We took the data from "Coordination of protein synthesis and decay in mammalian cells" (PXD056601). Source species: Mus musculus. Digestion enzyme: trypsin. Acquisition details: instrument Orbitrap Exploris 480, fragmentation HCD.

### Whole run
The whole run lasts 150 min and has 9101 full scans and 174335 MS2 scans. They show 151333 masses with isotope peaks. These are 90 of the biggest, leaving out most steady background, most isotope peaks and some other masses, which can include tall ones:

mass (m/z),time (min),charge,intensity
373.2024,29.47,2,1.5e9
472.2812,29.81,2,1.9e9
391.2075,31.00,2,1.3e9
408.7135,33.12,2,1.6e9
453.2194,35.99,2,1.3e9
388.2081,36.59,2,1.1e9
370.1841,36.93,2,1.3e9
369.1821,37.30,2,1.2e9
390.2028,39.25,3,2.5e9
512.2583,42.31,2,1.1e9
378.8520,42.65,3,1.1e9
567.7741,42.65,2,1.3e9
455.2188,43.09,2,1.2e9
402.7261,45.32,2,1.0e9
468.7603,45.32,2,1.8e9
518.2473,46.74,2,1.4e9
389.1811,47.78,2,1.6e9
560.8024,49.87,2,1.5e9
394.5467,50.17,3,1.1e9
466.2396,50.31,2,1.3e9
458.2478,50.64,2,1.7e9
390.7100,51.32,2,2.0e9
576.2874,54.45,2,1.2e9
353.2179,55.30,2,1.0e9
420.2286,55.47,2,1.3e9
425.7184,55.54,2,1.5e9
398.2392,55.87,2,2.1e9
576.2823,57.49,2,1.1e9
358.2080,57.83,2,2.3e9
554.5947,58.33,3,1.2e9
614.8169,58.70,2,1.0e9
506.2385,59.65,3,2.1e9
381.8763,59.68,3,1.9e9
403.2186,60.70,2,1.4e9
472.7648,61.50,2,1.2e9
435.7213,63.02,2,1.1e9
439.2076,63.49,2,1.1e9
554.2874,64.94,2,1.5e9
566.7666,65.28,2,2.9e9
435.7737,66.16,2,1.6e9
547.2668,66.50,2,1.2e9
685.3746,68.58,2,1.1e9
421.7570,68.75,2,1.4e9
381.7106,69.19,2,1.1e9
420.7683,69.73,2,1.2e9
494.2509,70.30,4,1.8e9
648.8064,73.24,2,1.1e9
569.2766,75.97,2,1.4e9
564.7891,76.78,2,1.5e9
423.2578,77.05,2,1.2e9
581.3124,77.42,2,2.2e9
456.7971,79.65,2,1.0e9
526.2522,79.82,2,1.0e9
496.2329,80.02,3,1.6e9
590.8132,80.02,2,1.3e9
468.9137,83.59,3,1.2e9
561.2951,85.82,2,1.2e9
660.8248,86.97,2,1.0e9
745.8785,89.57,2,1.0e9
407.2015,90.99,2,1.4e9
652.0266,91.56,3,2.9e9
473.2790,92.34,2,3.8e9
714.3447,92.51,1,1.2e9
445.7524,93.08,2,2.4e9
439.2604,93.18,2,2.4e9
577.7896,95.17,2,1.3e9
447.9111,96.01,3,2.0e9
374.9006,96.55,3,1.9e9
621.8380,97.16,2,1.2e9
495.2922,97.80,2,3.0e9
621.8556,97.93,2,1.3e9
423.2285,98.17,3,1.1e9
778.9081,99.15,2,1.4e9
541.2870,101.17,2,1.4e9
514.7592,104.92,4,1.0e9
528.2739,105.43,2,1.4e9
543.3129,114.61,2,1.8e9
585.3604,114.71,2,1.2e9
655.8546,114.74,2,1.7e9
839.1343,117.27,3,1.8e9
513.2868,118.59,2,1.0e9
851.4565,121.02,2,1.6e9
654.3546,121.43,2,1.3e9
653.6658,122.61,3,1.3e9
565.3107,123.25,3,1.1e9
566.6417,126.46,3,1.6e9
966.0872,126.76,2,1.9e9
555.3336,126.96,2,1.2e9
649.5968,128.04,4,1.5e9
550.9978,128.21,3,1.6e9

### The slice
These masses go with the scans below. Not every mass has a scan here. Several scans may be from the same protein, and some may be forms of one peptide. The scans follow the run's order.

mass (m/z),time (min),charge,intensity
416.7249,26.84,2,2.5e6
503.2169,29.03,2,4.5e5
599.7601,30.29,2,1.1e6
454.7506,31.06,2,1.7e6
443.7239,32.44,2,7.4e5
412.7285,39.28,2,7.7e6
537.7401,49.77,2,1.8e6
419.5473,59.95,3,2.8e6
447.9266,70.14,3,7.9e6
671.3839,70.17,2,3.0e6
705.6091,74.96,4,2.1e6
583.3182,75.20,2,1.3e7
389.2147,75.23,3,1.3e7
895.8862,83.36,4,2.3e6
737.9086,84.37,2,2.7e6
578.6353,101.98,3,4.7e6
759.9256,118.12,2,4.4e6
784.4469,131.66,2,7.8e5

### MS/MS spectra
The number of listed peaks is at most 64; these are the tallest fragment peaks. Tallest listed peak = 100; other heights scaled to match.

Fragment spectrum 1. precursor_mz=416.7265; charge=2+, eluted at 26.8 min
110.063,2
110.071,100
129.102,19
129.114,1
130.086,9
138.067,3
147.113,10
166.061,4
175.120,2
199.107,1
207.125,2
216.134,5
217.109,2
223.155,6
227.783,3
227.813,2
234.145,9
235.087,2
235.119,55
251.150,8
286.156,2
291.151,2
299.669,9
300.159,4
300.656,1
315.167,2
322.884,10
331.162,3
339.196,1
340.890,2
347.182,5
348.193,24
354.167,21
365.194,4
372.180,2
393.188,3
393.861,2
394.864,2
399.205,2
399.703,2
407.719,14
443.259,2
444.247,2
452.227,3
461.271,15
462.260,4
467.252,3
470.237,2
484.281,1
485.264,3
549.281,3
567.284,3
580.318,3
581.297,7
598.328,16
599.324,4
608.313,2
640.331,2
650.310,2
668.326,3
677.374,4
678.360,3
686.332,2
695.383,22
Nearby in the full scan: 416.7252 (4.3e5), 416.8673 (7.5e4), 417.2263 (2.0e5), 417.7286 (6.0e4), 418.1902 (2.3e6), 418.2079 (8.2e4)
Peak assignments:
mz,ion
147.113,y1 +K
234.145,y2 +S
348.193,y3 +N
461.271,y4 +L
598.328,y5 +H
299.669,y5++
695.383,y6 +P
235.119,b2 +HP
372.180,b3 +H
485.264,b4 +L
300.159,b5++ +N
686.332,b6 +S
129.102,y1-H2O
130.086,y1-NH3
216.134,y2-H2O
331.162,y3-NH3
443.259,y4-H2O
444.247,y4-NH3
580.318,y5-H2O
677.374,y6-H2O
678.360,y6-NH3
339.196,y6-H2O++
217.109,b2-H2O
354.167,b3-H2O
467.252,b4-H2O
581.297,b5-H2O
291.151,b5-H2O++
668.326,b6-H2O
207.125,a2
407.719,precursor-H2O++
223.155,internal-HL-CO
251.150,internal-HL
315.167,internal-LNS
365.194,internal-HLN
452.227,internal-HLNS
549.281,internal-PHLNS
110.071,imm. H
Assignment: HPHLNSK
How sure: 0.99
Source protein: Lysocardiolipin acyltransferase 1 (Lclat1, Q3UN02)

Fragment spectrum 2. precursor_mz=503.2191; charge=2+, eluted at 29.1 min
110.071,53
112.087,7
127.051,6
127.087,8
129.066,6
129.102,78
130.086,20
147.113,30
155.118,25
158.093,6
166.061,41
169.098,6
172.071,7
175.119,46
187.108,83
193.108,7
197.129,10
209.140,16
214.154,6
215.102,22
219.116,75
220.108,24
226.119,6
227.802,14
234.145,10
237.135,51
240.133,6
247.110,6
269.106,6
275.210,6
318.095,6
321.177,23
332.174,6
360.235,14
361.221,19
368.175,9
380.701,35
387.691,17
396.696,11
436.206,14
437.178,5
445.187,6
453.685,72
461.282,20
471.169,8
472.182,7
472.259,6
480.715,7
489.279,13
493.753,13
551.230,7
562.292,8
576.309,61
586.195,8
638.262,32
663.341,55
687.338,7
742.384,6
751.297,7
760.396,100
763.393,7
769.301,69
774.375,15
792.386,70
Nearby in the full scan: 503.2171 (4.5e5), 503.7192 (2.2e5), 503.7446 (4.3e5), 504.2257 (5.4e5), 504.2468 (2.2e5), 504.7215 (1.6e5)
Peak assignments:
mz,ion
147.113,y1 +K
234.145,y2 +S
321.177,y3 +S
436.206,y4 +D
551.230,y5 +D
638.262,y6 +S
769.301,y7 +M
453.685,y8++ +H
237.135,b2 +VH
368.175,b3 +M
129.102,y1-H2O
130.086,y1-NH3
751.297,y7-H2O
209.140,a2
318.095,internal-SDD
471.169,internal-HMSD
110.071,imm. H
Assignment: VHMSDDSSK
How sure: 0.99
Source protein: Ras association (RalGDS/AF-6) and pleckstrin homology domains 1 (Raph1, F2Z3U3)
Likely interfering peptide: M[Oxidation]VPTSDKGR, 2+, precursor 503.75. Ions: y1 175.119, b2 247.110, y3 360.235, y5 562.292, y6 663.341, y7 760.396

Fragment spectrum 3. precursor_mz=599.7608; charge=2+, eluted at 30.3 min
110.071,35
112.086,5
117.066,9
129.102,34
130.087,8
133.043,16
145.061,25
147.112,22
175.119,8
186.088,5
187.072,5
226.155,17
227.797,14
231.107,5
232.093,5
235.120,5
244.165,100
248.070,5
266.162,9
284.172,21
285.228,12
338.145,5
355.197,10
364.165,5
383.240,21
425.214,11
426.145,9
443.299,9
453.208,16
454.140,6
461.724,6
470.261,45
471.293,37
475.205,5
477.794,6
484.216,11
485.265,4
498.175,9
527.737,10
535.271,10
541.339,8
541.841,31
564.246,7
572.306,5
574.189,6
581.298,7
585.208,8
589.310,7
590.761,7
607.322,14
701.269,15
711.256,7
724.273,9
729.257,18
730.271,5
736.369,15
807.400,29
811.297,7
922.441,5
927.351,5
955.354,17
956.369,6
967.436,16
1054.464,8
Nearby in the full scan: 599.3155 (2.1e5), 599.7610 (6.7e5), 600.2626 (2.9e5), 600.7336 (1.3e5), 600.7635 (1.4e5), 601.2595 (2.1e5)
Peak assignments:
mz,ion
147.112,y1 +K
244.165,y2 +P
470.261,y4 +PE
607.322,y5 +H
736.369,y6 +E
807.400,y7 +A
967.436,y8 +C[Carbamidomethyl]
484.216,y8++
1054.464,y9 +S
527.737,y9++
145.061,b2 +SG
232.093,b3 +S
729.257,b7
955.354,b9 +PE
129.102,y1-H2O
130.087,y1-NH3
226.155,y2-H2O
355.197,y3-H2O
589.310,y5-H2O
475.205,y8-H2O++
574.189,b6-H2O
711.256,b7-H2O
117.066,a2
701.269,a7
590.761,precursor-H2O++
235.120,internal-HP
248.070,internal-SC[Carbamidomethyl]
338.145,internal-AEH
364.165,internal-EHP
498.175,internal-C[Carbamidomethyl]AEH
110.071,imm. H
133.043,imm. C(cam)
Assignment: SGSC[Carbamidomethyl]AEHPEPK
How sure: 0.99
Source protein: Ras association (RalGDS/AF-6) and pleckstrin homology domains 1 (Raph1, F2Z3U3)

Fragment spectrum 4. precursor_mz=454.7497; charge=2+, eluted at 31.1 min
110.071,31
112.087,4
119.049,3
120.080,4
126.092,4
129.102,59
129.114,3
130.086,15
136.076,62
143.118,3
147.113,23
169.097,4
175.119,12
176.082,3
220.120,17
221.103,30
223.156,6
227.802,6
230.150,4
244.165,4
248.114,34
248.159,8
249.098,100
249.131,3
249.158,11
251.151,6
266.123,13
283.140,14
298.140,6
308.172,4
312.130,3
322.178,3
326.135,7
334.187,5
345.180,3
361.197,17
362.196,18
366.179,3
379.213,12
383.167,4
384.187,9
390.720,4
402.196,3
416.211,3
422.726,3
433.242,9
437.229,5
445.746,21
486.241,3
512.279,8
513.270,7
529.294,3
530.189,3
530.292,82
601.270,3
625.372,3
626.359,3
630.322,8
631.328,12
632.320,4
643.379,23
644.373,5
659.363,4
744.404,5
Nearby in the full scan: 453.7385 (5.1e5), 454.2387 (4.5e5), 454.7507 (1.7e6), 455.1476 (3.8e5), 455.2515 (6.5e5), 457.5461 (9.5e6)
Peak assignments:
mz,ion
147.113,y1 +K
248.159,y2 +T
362.196,y3 +N
433.242,y4 +A
530.292,y5 +P
643.379,y6 +I
390.720,y7++ +H
266.123,b2 +QH
379.213,b3 +I
129.102,y1-H2O
130.086,y1-NH3
230.150,y2-H2O
345.180,y3-NH3
416.211,y4-NH3
512.279,y5-H2O
513.270,y5-NH3
625.372,y6-H2O
626.359,y6-NH3
248.114,b2-H2O
249.098,b2-NH3
361.197,b3-H2O
529.294,b5-H2O
445.746,precursor-H2O++
169.097,internal-PA
223.156,internal-HI-CO
251.151,internal-HI
283.140,internal-PAN
384.187,internal-PANT
110.071,imm. H
Assignment: QHIPANTK
How sure: 0.99
Source protein: KICSTOR complex protein ITFG2 (Itfg2, Q91WI7)

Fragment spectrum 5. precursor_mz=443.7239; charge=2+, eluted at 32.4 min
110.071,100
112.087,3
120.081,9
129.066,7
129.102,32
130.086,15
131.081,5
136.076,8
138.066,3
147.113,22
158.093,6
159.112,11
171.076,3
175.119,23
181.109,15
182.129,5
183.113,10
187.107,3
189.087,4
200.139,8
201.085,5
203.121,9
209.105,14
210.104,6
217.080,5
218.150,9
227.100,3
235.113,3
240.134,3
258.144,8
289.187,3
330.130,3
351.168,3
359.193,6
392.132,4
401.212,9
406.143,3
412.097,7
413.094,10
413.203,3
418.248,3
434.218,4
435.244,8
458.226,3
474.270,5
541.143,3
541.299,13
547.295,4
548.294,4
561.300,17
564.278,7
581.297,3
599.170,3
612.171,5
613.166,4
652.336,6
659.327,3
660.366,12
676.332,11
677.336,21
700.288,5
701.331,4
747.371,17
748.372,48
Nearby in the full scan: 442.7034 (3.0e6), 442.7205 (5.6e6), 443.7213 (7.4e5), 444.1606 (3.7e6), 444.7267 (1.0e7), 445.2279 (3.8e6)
Peak assignments: no ion series assigned
Assignment: unassigned

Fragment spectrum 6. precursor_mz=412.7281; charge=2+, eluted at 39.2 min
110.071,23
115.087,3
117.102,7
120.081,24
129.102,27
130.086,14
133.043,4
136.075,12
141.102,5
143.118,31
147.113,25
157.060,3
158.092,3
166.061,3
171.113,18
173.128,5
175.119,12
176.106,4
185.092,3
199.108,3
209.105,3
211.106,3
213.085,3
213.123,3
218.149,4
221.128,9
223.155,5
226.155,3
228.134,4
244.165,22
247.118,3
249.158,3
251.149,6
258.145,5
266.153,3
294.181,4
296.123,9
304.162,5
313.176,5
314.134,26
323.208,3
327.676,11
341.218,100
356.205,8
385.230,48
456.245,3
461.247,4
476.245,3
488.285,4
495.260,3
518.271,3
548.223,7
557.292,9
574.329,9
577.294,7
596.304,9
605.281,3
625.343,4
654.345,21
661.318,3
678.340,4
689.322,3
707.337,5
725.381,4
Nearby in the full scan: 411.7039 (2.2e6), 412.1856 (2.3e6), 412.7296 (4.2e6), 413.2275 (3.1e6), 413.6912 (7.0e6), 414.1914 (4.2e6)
Peak assignments:
mz,ion
147.113,y1 +K
244.165,y2 +P
341.218,y3 +P
456.245,y4 +D
557.292,y5 +T
654.345,y6 +P
327.676,y6++
725.381,y7 +A
171.113,b2 +VA
678.340,b7
129.102,y1-H2O
130.086,y1-NH3
226.155,y2-H2O
323.208,y3-H2O
143.118,a2
185.092,internal-DP-CO
199.108,internal-PT
213.085,internal-DP
296.123,internal-PTD-H2O
314.134,internal-PTD
Assignment: VAPTDPPK
How sure: 0.99
Source protein: Inverted formin-2 (Inf2, Q0GNC1)

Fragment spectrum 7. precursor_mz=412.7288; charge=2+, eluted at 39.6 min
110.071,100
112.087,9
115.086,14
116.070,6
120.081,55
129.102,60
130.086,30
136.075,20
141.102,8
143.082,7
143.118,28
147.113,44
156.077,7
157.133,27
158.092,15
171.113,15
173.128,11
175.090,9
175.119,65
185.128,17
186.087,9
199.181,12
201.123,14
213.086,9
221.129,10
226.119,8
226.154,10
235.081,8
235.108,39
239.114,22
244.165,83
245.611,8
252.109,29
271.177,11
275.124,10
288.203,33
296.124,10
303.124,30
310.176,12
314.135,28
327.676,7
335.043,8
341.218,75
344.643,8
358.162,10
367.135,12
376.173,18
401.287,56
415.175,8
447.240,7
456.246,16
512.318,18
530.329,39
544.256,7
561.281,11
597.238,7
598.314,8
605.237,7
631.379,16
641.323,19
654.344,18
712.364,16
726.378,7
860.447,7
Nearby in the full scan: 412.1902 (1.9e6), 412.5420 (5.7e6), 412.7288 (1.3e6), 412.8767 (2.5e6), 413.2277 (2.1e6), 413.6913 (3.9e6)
Same precursor as scan 6 and at about the same time. Shared peaks include scan 6's b2, y1, y2, y3, y4, y6 and y6++.
Peak assignments:
mz,ion
147.113,y1 +K
244.165,y2 +P
341.218,y3 +P
456.246,y4 +D
654.344,y6 +PT
327.676,y6++
171.113,b2 +VA
129.102,y1-H2O
130.086,y1-NH3
226.154,y2-H2O
143.118,a2
296.124,internal-PTD-H2O
314.135,internal-PTD
Assignment: VAPTDPPK
How sure: 0.99
Source protein: Inverted formin-2 (Inf2, Q0GNC1)
Likely interfering peptide: THHNDTELIR, 3+, precursor 412.54. Ions: y1 175.119, b2 239.114, y2 288.203, b3 376.173, y3 401.287, y4 530.329, y5 631.379, y7 860.447

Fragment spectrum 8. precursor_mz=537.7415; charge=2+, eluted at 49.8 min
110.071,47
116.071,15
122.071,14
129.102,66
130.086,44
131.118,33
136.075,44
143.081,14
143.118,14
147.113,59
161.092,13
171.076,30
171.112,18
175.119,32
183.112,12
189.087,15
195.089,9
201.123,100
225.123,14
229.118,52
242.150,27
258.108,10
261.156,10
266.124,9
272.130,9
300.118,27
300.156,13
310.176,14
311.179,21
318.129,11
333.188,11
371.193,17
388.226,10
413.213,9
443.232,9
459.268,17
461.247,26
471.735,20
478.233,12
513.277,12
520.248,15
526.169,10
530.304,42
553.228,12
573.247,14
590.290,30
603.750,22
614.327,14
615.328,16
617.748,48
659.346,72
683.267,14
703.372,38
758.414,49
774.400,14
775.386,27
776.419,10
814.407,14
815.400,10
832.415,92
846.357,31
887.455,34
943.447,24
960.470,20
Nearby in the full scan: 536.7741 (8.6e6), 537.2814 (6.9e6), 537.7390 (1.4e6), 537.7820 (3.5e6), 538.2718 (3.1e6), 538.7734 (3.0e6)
Peak assignments:
mz,ion
147.113,y1 +K
413.213,y3 +HE
573.247,y4 +C[Carbamidomethyl]
846.357,y7 +AAM
229.118,b2 +DL
300.156,b3 +A
371.193,b4 +A
129.102,y1-H2O
130.086,y1-NH3
201.123,a2
110.071,imm. H
Assignment: DLAAMC[Carbamidomethyl]HEK
How sure: 0.99
Source protein: HAUS augmin-like complex subunit 8 (Haus8, Q99L00)

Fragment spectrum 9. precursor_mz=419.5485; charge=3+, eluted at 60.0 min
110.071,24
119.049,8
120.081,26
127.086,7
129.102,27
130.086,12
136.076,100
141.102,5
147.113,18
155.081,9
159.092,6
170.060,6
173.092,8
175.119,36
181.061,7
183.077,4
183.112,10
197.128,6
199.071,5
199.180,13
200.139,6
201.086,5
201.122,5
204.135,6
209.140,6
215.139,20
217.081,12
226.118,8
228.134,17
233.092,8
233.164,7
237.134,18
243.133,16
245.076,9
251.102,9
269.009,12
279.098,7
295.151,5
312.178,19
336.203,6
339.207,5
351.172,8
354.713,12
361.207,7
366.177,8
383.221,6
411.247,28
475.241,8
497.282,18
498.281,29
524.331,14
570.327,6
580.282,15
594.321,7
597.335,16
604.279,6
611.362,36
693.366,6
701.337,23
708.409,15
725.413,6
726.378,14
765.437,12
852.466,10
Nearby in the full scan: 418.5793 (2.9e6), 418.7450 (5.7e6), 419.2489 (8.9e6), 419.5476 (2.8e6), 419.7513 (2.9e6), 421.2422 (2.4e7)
Peak assignments:
mz,ion
175.119,y1 +R
312.178,y2 +H
475.241,y3 +Y
604.279,y4 +E
701.337,y5 +P
351.172,y5++
295.151,y2-NH3
199.180,a2
110.071,imm. H
136.076,imm. Y
Assignment: LLEAEPEYHR
How sure: 0.99
Source protein: KICSTOR complex protein ITFG2 (Itfg2, Q91WI7)

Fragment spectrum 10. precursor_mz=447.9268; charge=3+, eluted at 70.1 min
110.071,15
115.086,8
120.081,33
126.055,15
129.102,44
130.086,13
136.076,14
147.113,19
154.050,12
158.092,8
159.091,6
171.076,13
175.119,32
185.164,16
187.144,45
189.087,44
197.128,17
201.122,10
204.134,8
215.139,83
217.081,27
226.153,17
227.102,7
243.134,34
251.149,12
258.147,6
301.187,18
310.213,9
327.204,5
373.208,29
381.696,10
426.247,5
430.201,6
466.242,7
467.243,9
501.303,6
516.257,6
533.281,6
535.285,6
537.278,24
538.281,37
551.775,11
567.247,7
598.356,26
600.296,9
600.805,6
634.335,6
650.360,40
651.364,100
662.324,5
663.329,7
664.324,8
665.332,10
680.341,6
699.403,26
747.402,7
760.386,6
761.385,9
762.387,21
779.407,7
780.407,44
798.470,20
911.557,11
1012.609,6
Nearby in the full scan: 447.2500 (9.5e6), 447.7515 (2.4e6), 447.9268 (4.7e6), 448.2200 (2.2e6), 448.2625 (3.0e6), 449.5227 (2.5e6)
Peak assignments:
mz,ion
147.113,y1 +K
373.208,y3 +PE
501.303,y4 +K
598.356,y5 +P
699.403,y6 +T
798.470,y7 +V
911.557,y8 +L
1012.609,y9 +T
217.081,b2 +SE
129.102,y1-H2O
130.086,y1-NH3
258.147,y2-H2O
189.087,a2
327.204,internal-TPK
Assignment: SEITLVTPKPEK
How sure: 0.99
Source protein: Coatomer subunit gamma-2 (Copg2, Q9QXK3)
Likely interfering peptide: LELAQYR, 2+, precursor 446.75. Ions: y1 175.119, b2 243.134, y3 466.242, y4 537.278, y5 650.360, y6 779.407

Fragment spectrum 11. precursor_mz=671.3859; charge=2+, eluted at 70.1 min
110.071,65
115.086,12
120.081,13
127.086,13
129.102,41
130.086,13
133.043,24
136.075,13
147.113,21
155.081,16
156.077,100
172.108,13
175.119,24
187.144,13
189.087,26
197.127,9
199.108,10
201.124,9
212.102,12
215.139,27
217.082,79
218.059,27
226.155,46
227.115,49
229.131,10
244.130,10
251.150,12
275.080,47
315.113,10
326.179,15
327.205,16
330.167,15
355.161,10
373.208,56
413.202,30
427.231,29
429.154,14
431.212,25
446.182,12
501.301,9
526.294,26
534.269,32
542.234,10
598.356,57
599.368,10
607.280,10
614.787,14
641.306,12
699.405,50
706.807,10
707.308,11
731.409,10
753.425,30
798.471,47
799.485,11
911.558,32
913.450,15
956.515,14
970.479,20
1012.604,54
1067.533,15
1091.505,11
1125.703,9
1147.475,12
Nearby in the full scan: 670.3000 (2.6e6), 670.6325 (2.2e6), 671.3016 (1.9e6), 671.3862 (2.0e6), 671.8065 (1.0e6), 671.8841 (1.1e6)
Same neutral mass as scan 10, in a different charge state and at about the same time. The peaks in common include that scan's y1, y3, y4, y5, y6, y7, y8 and y9.
Peak assignments:
mz,ion
147.113,y1 +K
373.208,y3 +PE
501.301,y4 +K
598.356,y5 +P
699.405,y6 +T
798.471,y7 +V
911.558,y8 +L
1012.604,y9 +T
217.082,b2 +SE
330.167,b3 +I
431.212,b4 +T
129.102,y1-H2O
130.086,y1-NH3
413.202,b4-H2O
526.294,b5-H2O
189.087,a2
327.205,internal-TPK
Assignment: SEITLVTPKPEK
How sure: 0.99
Source protein: Coatomer subunit gamma-2 (Copg2, Q9QXK3)

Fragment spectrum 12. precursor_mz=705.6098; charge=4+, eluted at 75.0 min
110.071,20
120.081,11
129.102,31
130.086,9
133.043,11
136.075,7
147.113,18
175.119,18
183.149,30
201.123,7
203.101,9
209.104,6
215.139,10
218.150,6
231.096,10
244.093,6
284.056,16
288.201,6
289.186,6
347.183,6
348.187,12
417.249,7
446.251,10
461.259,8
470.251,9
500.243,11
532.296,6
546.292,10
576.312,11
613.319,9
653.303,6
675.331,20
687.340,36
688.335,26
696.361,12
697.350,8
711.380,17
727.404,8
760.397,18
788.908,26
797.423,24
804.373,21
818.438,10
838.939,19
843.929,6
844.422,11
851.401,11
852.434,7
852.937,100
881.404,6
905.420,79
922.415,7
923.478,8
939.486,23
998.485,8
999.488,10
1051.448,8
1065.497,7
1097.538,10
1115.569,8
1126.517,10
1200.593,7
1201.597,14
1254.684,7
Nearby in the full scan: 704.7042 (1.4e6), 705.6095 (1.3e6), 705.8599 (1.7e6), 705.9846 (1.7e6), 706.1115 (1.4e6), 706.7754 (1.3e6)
Peak assignments:
mz,ion
147.113,y1 +K
218.150,y2 +A
289.186,y3 +A
417.249,y4 +Q
546.292,y5 +E
675.331,y6 +E
804.373,y7 +E
905.420,y8 +T
1115.569,y10 +PI
998.485,y18++
201.123,b2 +VT
711.380,b6
939.486,b8 +LD
470.251,b8++
1254.684,b11 +LTT
696.361,b12++ +H
760.397,b13++ +Q
788.908,b14++ +G
852.937,b15++ +Q
844.422,b22+++
129.102,y1-H2O
130.086,y1-NH3
1097.538,y10-H2O
347.183,b6-H2O++
843.929,b15-H2O++
203.101,internal-TT
215.139,internal-LT
231.096,internal-TE
110.071,imm. H
Assignment: VTRPQELDLTTHQGQPITEEEQAAK
How sure: 0.99
Source protein: Ras association (RalGDS/AF-6) and pleckstrin homology domains 1 (Raph1, F2Z3U3)

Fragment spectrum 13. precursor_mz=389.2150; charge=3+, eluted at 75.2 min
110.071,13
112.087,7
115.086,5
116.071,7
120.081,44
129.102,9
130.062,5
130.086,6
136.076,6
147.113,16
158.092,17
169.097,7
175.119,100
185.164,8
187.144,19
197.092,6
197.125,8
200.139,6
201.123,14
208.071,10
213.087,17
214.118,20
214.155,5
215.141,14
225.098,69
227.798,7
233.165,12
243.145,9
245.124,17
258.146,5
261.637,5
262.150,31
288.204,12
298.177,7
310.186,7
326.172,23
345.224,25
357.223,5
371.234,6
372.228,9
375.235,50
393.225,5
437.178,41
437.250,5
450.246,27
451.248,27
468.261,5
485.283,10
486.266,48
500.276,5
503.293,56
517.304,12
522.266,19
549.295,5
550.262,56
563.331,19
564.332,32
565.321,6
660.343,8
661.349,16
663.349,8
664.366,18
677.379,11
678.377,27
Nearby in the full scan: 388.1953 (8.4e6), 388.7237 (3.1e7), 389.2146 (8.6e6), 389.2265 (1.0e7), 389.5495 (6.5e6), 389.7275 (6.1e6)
Peak assignments:
mz,ion
175.119,y1 +R
262.150,y2 +S
375.235,y3 +L
503.293,y4 +Q
225.098,b2 +SH
437.178,b4 +PD
550.262,b5 +L
663.349,b6 +L
158.092,y1-NH3
245.124,y2-NH3
357.223,y3-H2O
485.283,y4-H2O
486.266,y4-NH3
243.145,y4-H2O++
522.266,a5
201.123,internal-LS
213.087,internal-PD
326.172,internal-PDL
110.071,imm. H
112.087,imm. R-NH3
Assignment: SHPDLLQLSR
How sure: 0.99
Source protein: Inverted formin-2 (Inf2, Q0GNC1)

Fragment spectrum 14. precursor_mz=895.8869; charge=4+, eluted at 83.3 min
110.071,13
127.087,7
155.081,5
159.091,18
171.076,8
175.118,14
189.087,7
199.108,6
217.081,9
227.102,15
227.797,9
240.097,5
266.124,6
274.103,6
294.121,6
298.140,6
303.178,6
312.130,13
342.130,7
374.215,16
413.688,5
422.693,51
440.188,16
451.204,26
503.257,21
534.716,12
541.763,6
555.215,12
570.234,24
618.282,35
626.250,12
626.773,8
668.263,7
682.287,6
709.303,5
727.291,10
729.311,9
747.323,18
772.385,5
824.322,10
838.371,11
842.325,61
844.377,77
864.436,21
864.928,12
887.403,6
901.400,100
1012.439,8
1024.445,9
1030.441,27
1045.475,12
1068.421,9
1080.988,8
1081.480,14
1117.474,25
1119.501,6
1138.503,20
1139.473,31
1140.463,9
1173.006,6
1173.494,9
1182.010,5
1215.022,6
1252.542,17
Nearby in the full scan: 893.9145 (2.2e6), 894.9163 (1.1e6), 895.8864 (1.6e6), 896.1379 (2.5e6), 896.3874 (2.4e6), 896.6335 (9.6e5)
Peak assignments:
mz,ion
175.118,y1 +R
303.178,y2 +Q
374.215,y3 +A
503.257,y4 +E
618.282,y5 +D
747.323,y6 +E
844.377,y7 +P
422.693,y7++
901.400,y8 +G
451.204,y8++
1030.441,y9 +E
1117.474,y10 +S
838.371,y23+++
312.130,b3 +SSH
440.188,b4 +Q
555.215,b5 +D
626.250,b6 +A
727.291,b7 +T
842.325,b8 +D
1068.421,b10 +PE
534.716,b10++
570.234,b11++ +A
1252.542,b12 +L
626.773,b12++
1045.475,b19++
1080.988,b20++ +A
1138.503,b21++ +D
1182.010,b22++ +S
729.311,y6-H2O
413.688,y7-H2O++
1012.439,y9-H2O
294.121,b3-H2O
824.322,b8-H2O
1173.006,b22-H2O++
1173.494,b22-NH3++
127.087,internal-GP-CO
155.081,internal-GP
171.076,internal-ST-H2O
189.087,internal-ST
199.108,internal-PE-CO
217.081,internal-TD
227.102,internal-PE
266.124,internal-HQ
274.103,internal-ADS
298.140,internal-PEA
342.130,internal-DPE
110.071,imm. H
159.091,imm. W
Assignment: SSHQDATDPEALWGVHQTEADSTSEGPEDEAQR
How sure: 0.99
Source protein: Inverted formin-2 (Inf2, Q0GNC1)

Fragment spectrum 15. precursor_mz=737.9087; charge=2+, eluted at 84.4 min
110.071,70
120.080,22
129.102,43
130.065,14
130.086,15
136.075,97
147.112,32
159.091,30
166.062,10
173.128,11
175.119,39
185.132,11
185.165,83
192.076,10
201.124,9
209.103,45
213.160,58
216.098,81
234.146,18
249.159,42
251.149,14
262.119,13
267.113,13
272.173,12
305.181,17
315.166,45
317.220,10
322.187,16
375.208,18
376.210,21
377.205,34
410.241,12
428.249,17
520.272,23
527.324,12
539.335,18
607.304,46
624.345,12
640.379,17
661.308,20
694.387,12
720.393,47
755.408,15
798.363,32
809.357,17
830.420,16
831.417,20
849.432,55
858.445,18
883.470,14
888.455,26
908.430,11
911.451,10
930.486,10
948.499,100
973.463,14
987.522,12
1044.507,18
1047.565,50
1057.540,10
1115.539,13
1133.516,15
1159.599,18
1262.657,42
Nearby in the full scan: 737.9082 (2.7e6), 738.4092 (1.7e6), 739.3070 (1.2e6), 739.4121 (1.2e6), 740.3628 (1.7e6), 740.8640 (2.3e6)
Peak assignments:
mz,ion
147.112,y1 +K
234.146,y2 +S
305.181,y3 +A
520.272,y5 +SQ
607.304,y6 +S
720.393,y7 +L
849.432,y8 +E
948.499,y9 +V
1047.565,y10 +V
1262.657,y12 +SQ
213.160,b2 +LV
428.249,b4 +SQ
129.102,y1-H2O
130.086,y1-NH3
831.417,y8-H2O
930.486,y9-H2O
410.241,b4-H2O
185.165,a2
315.166,internal-VSQ
Assignment: LVSQVVELSSQASK
How sure: 0.99
Source protein: HAUS augmin-like complex subunit 8 (Haus8, Q99L00)

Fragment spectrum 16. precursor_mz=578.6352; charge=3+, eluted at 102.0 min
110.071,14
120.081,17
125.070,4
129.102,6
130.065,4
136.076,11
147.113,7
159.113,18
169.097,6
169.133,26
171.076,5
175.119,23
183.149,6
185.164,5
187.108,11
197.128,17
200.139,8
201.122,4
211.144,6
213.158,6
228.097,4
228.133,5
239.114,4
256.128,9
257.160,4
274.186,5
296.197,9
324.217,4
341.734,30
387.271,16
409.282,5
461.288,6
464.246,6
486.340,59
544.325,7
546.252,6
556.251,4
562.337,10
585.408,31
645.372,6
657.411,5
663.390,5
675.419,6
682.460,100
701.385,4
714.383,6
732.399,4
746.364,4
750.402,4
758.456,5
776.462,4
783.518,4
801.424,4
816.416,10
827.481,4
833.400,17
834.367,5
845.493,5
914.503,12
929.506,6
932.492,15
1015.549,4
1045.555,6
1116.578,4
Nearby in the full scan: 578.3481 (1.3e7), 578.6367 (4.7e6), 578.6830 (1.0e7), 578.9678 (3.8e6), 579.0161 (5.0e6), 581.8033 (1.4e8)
Peak assignments:
mz,ion
147.113,y1 +K
546.252,y4 +HMM
746.364,y6 +SL
833.400,y7 +S
1045.555,y9 +LV
187.108,b2 +VS
129.102,y1-H2O
169.097,b2-H2O
256.128,b3-H2O
159.113,a2
110.071,imm. H
Assignment: VSSVASSALVSSLHMMK
How sure: 0.90
Source protein: Coatomer subunit gamma-2 (Copg2, Q9QXK3)
Likely interfering peptide: LPLHTLTSSTPVVLVR, 3+, precursor 578.35. Ions: y1 175.119, b2 211.144, y2 274.186, y3 387.271, b4 461.288, y4 486.340, b5 562.337, y5 585.408, b6 675.419, y6 682.460, b7 776.462

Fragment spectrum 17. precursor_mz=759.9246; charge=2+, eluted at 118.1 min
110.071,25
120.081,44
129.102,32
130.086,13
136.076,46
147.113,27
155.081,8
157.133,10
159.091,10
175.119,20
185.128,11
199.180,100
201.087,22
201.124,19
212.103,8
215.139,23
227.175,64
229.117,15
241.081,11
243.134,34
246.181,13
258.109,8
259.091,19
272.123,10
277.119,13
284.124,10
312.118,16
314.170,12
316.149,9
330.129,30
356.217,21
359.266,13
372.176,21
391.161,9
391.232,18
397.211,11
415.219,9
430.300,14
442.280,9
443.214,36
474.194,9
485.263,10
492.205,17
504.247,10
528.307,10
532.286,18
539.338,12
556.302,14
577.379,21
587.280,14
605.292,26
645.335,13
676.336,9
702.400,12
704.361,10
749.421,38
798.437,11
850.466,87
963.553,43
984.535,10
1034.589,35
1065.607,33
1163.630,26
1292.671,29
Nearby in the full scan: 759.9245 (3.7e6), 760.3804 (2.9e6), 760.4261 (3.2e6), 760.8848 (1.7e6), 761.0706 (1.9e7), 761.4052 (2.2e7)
Peak assignments:
mz,ion
147.113,y1 +K
246.181,y2 +V
359.266,y3 +L
430.300,y4 +A
749.421,y7 +GDF
850.466,y8 +T
963.553,y9 +I
1034.589,y10 +A
1163.630,y11 +E
1292.671,y12 +E
227.175,b2 +IL
356.217,b3 +E
485.263,b4 +E
556.302,b5 +A
129.102,y1-H2O
130.086,y1-NH3
199.180,a2
157.133,internal-AI-CO
185.128,internal-AI
201.087,internal-EA
215.139,internal-IT
241.081,internal-EE-H2O
243.134,internal-LE
259.091,internal-EE
312.118,internal-EEA-H2O
314.170,internal-EAI
330.129,internal-EEA
372.176,internal-LEE
391.161,internal-GDFA
415.219,internal-EAIT
443.214,internal-LEEA
120.081,imm. F
Assignment: ILEEAITGDFALVK
How sure: 0.99
Source protein: Succinyl-CoA:3-ketoacid coenzyme A transferase 1, mitochondrial (Oxct1, Q9D0K2)

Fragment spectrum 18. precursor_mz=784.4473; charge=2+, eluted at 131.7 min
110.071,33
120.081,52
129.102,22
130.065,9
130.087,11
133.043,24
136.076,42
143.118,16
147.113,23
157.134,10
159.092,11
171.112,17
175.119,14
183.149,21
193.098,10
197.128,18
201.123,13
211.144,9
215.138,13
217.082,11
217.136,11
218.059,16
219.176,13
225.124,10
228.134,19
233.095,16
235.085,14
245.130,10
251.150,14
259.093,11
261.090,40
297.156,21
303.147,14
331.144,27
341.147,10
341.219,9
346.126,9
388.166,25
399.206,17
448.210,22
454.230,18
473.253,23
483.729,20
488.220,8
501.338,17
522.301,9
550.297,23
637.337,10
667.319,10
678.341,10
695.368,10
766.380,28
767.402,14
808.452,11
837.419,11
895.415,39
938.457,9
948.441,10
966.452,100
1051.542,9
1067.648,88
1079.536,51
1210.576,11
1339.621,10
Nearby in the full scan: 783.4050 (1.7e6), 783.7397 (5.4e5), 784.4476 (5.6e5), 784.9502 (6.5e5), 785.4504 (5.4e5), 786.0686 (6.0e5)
Peak assignments:
mz,ion
147.113,y1 +K
501.338,y5
1067.648,y10
171.112,b2 +GL
331.144,b3 +C[Carbamidomethyl]
388.166,b4 +G
129.102,y1-H2O
130.087,y1-NH3
143.118,a2
303.147,a3
133.043,imm. C(cam)
Assignment: GLC[Carbamidomethyl]GIPENLIGALLK
How sure: 0.80
Source protein: Succinyl-CoA:3-ketoacid coenzyme A transferase 1, mitochondrial (Oxct1, Q9D0K2), if the peptide is right

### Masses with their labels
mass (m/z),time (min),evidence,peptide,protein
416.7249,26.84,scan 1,HPHLNSK,Lclat1
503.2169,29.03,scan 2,VHMSDDSSK,Raph1
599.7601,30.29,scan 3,SGSC[Carbamidomethyl]AEHPEPK,Raph1
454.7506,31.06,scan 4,QHIPANTK,Itfg2
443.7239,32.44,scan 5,unlabelled,-
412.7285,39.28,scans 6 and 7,VAPTDPPK,Inf2
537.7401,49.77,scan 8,DLAAMC[Carbamidomethyl]HEK,Haus8
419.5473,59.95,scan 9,LLEAEPEYHR,Itfg2
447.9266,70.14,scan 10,SEITLVTPKPEK,Copg2
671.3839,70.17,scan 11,SEITLVTPKPEK,Copg2
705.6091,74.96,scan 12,VTRPQELDLTTHQGQPITEEEQAAK,Raph1
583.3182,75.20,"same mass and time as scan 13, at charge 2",SHPDLLQLSR,Inf2
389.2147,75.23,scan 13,SHPDLLQLSR,Inf2
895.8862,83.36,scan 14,SSHQDATDPEALWGVHQTEADSTSEGPEDEAQR,Inf2
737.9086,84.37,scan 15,LVSQVVELSSQASK,Haus8
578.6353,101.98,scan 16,VSSVASSALVSSLHMMK,Copg2
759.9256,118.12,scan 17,ILEEAITGDFALVK,Oxct1
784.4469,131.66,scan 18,GLC[Carbamidomethyl]GIPENLIGALLK (uncertain),"Oxct1, if the peptide is right"

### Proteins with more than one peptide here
- Scans 2, 3 and 12: 3 peptides of Ras association (RalGDS/AF-6) and pleckstrin homology domains 1 (Raph1, F2Z3U3). These scans cover residues 227-251, 276-284 and 998-1008 of its 1266 residues.
- Scans 4 and 9: 2 peptides of KICSTOR complex protein ITFG2 (Itfg2, Q91WI7). These scans cover residues 120-127 and 393-402 of its 443 residues.
- Scans 6, 7, 13 and 14: 3 peptides of Inverted formin-2 (Inf2, Q0GNC1). These scans cover residues 844-853, 1035-1042 and 1151-1183 of its 1273 residues.
- Scans 8 and 15: 2 peptides of HAUS augmin-like complex subunit 8 (Haus8, Q99L00). These scans cover residues 177-185 and 325-338 of its 373 residues.
- Scans 10, 11 and 16: 2 peptides of Coatomer subunit gamma-2 (Copg2, Q9QXK3). These scans cover residues 152-168 and 591-602 of its 871 residues.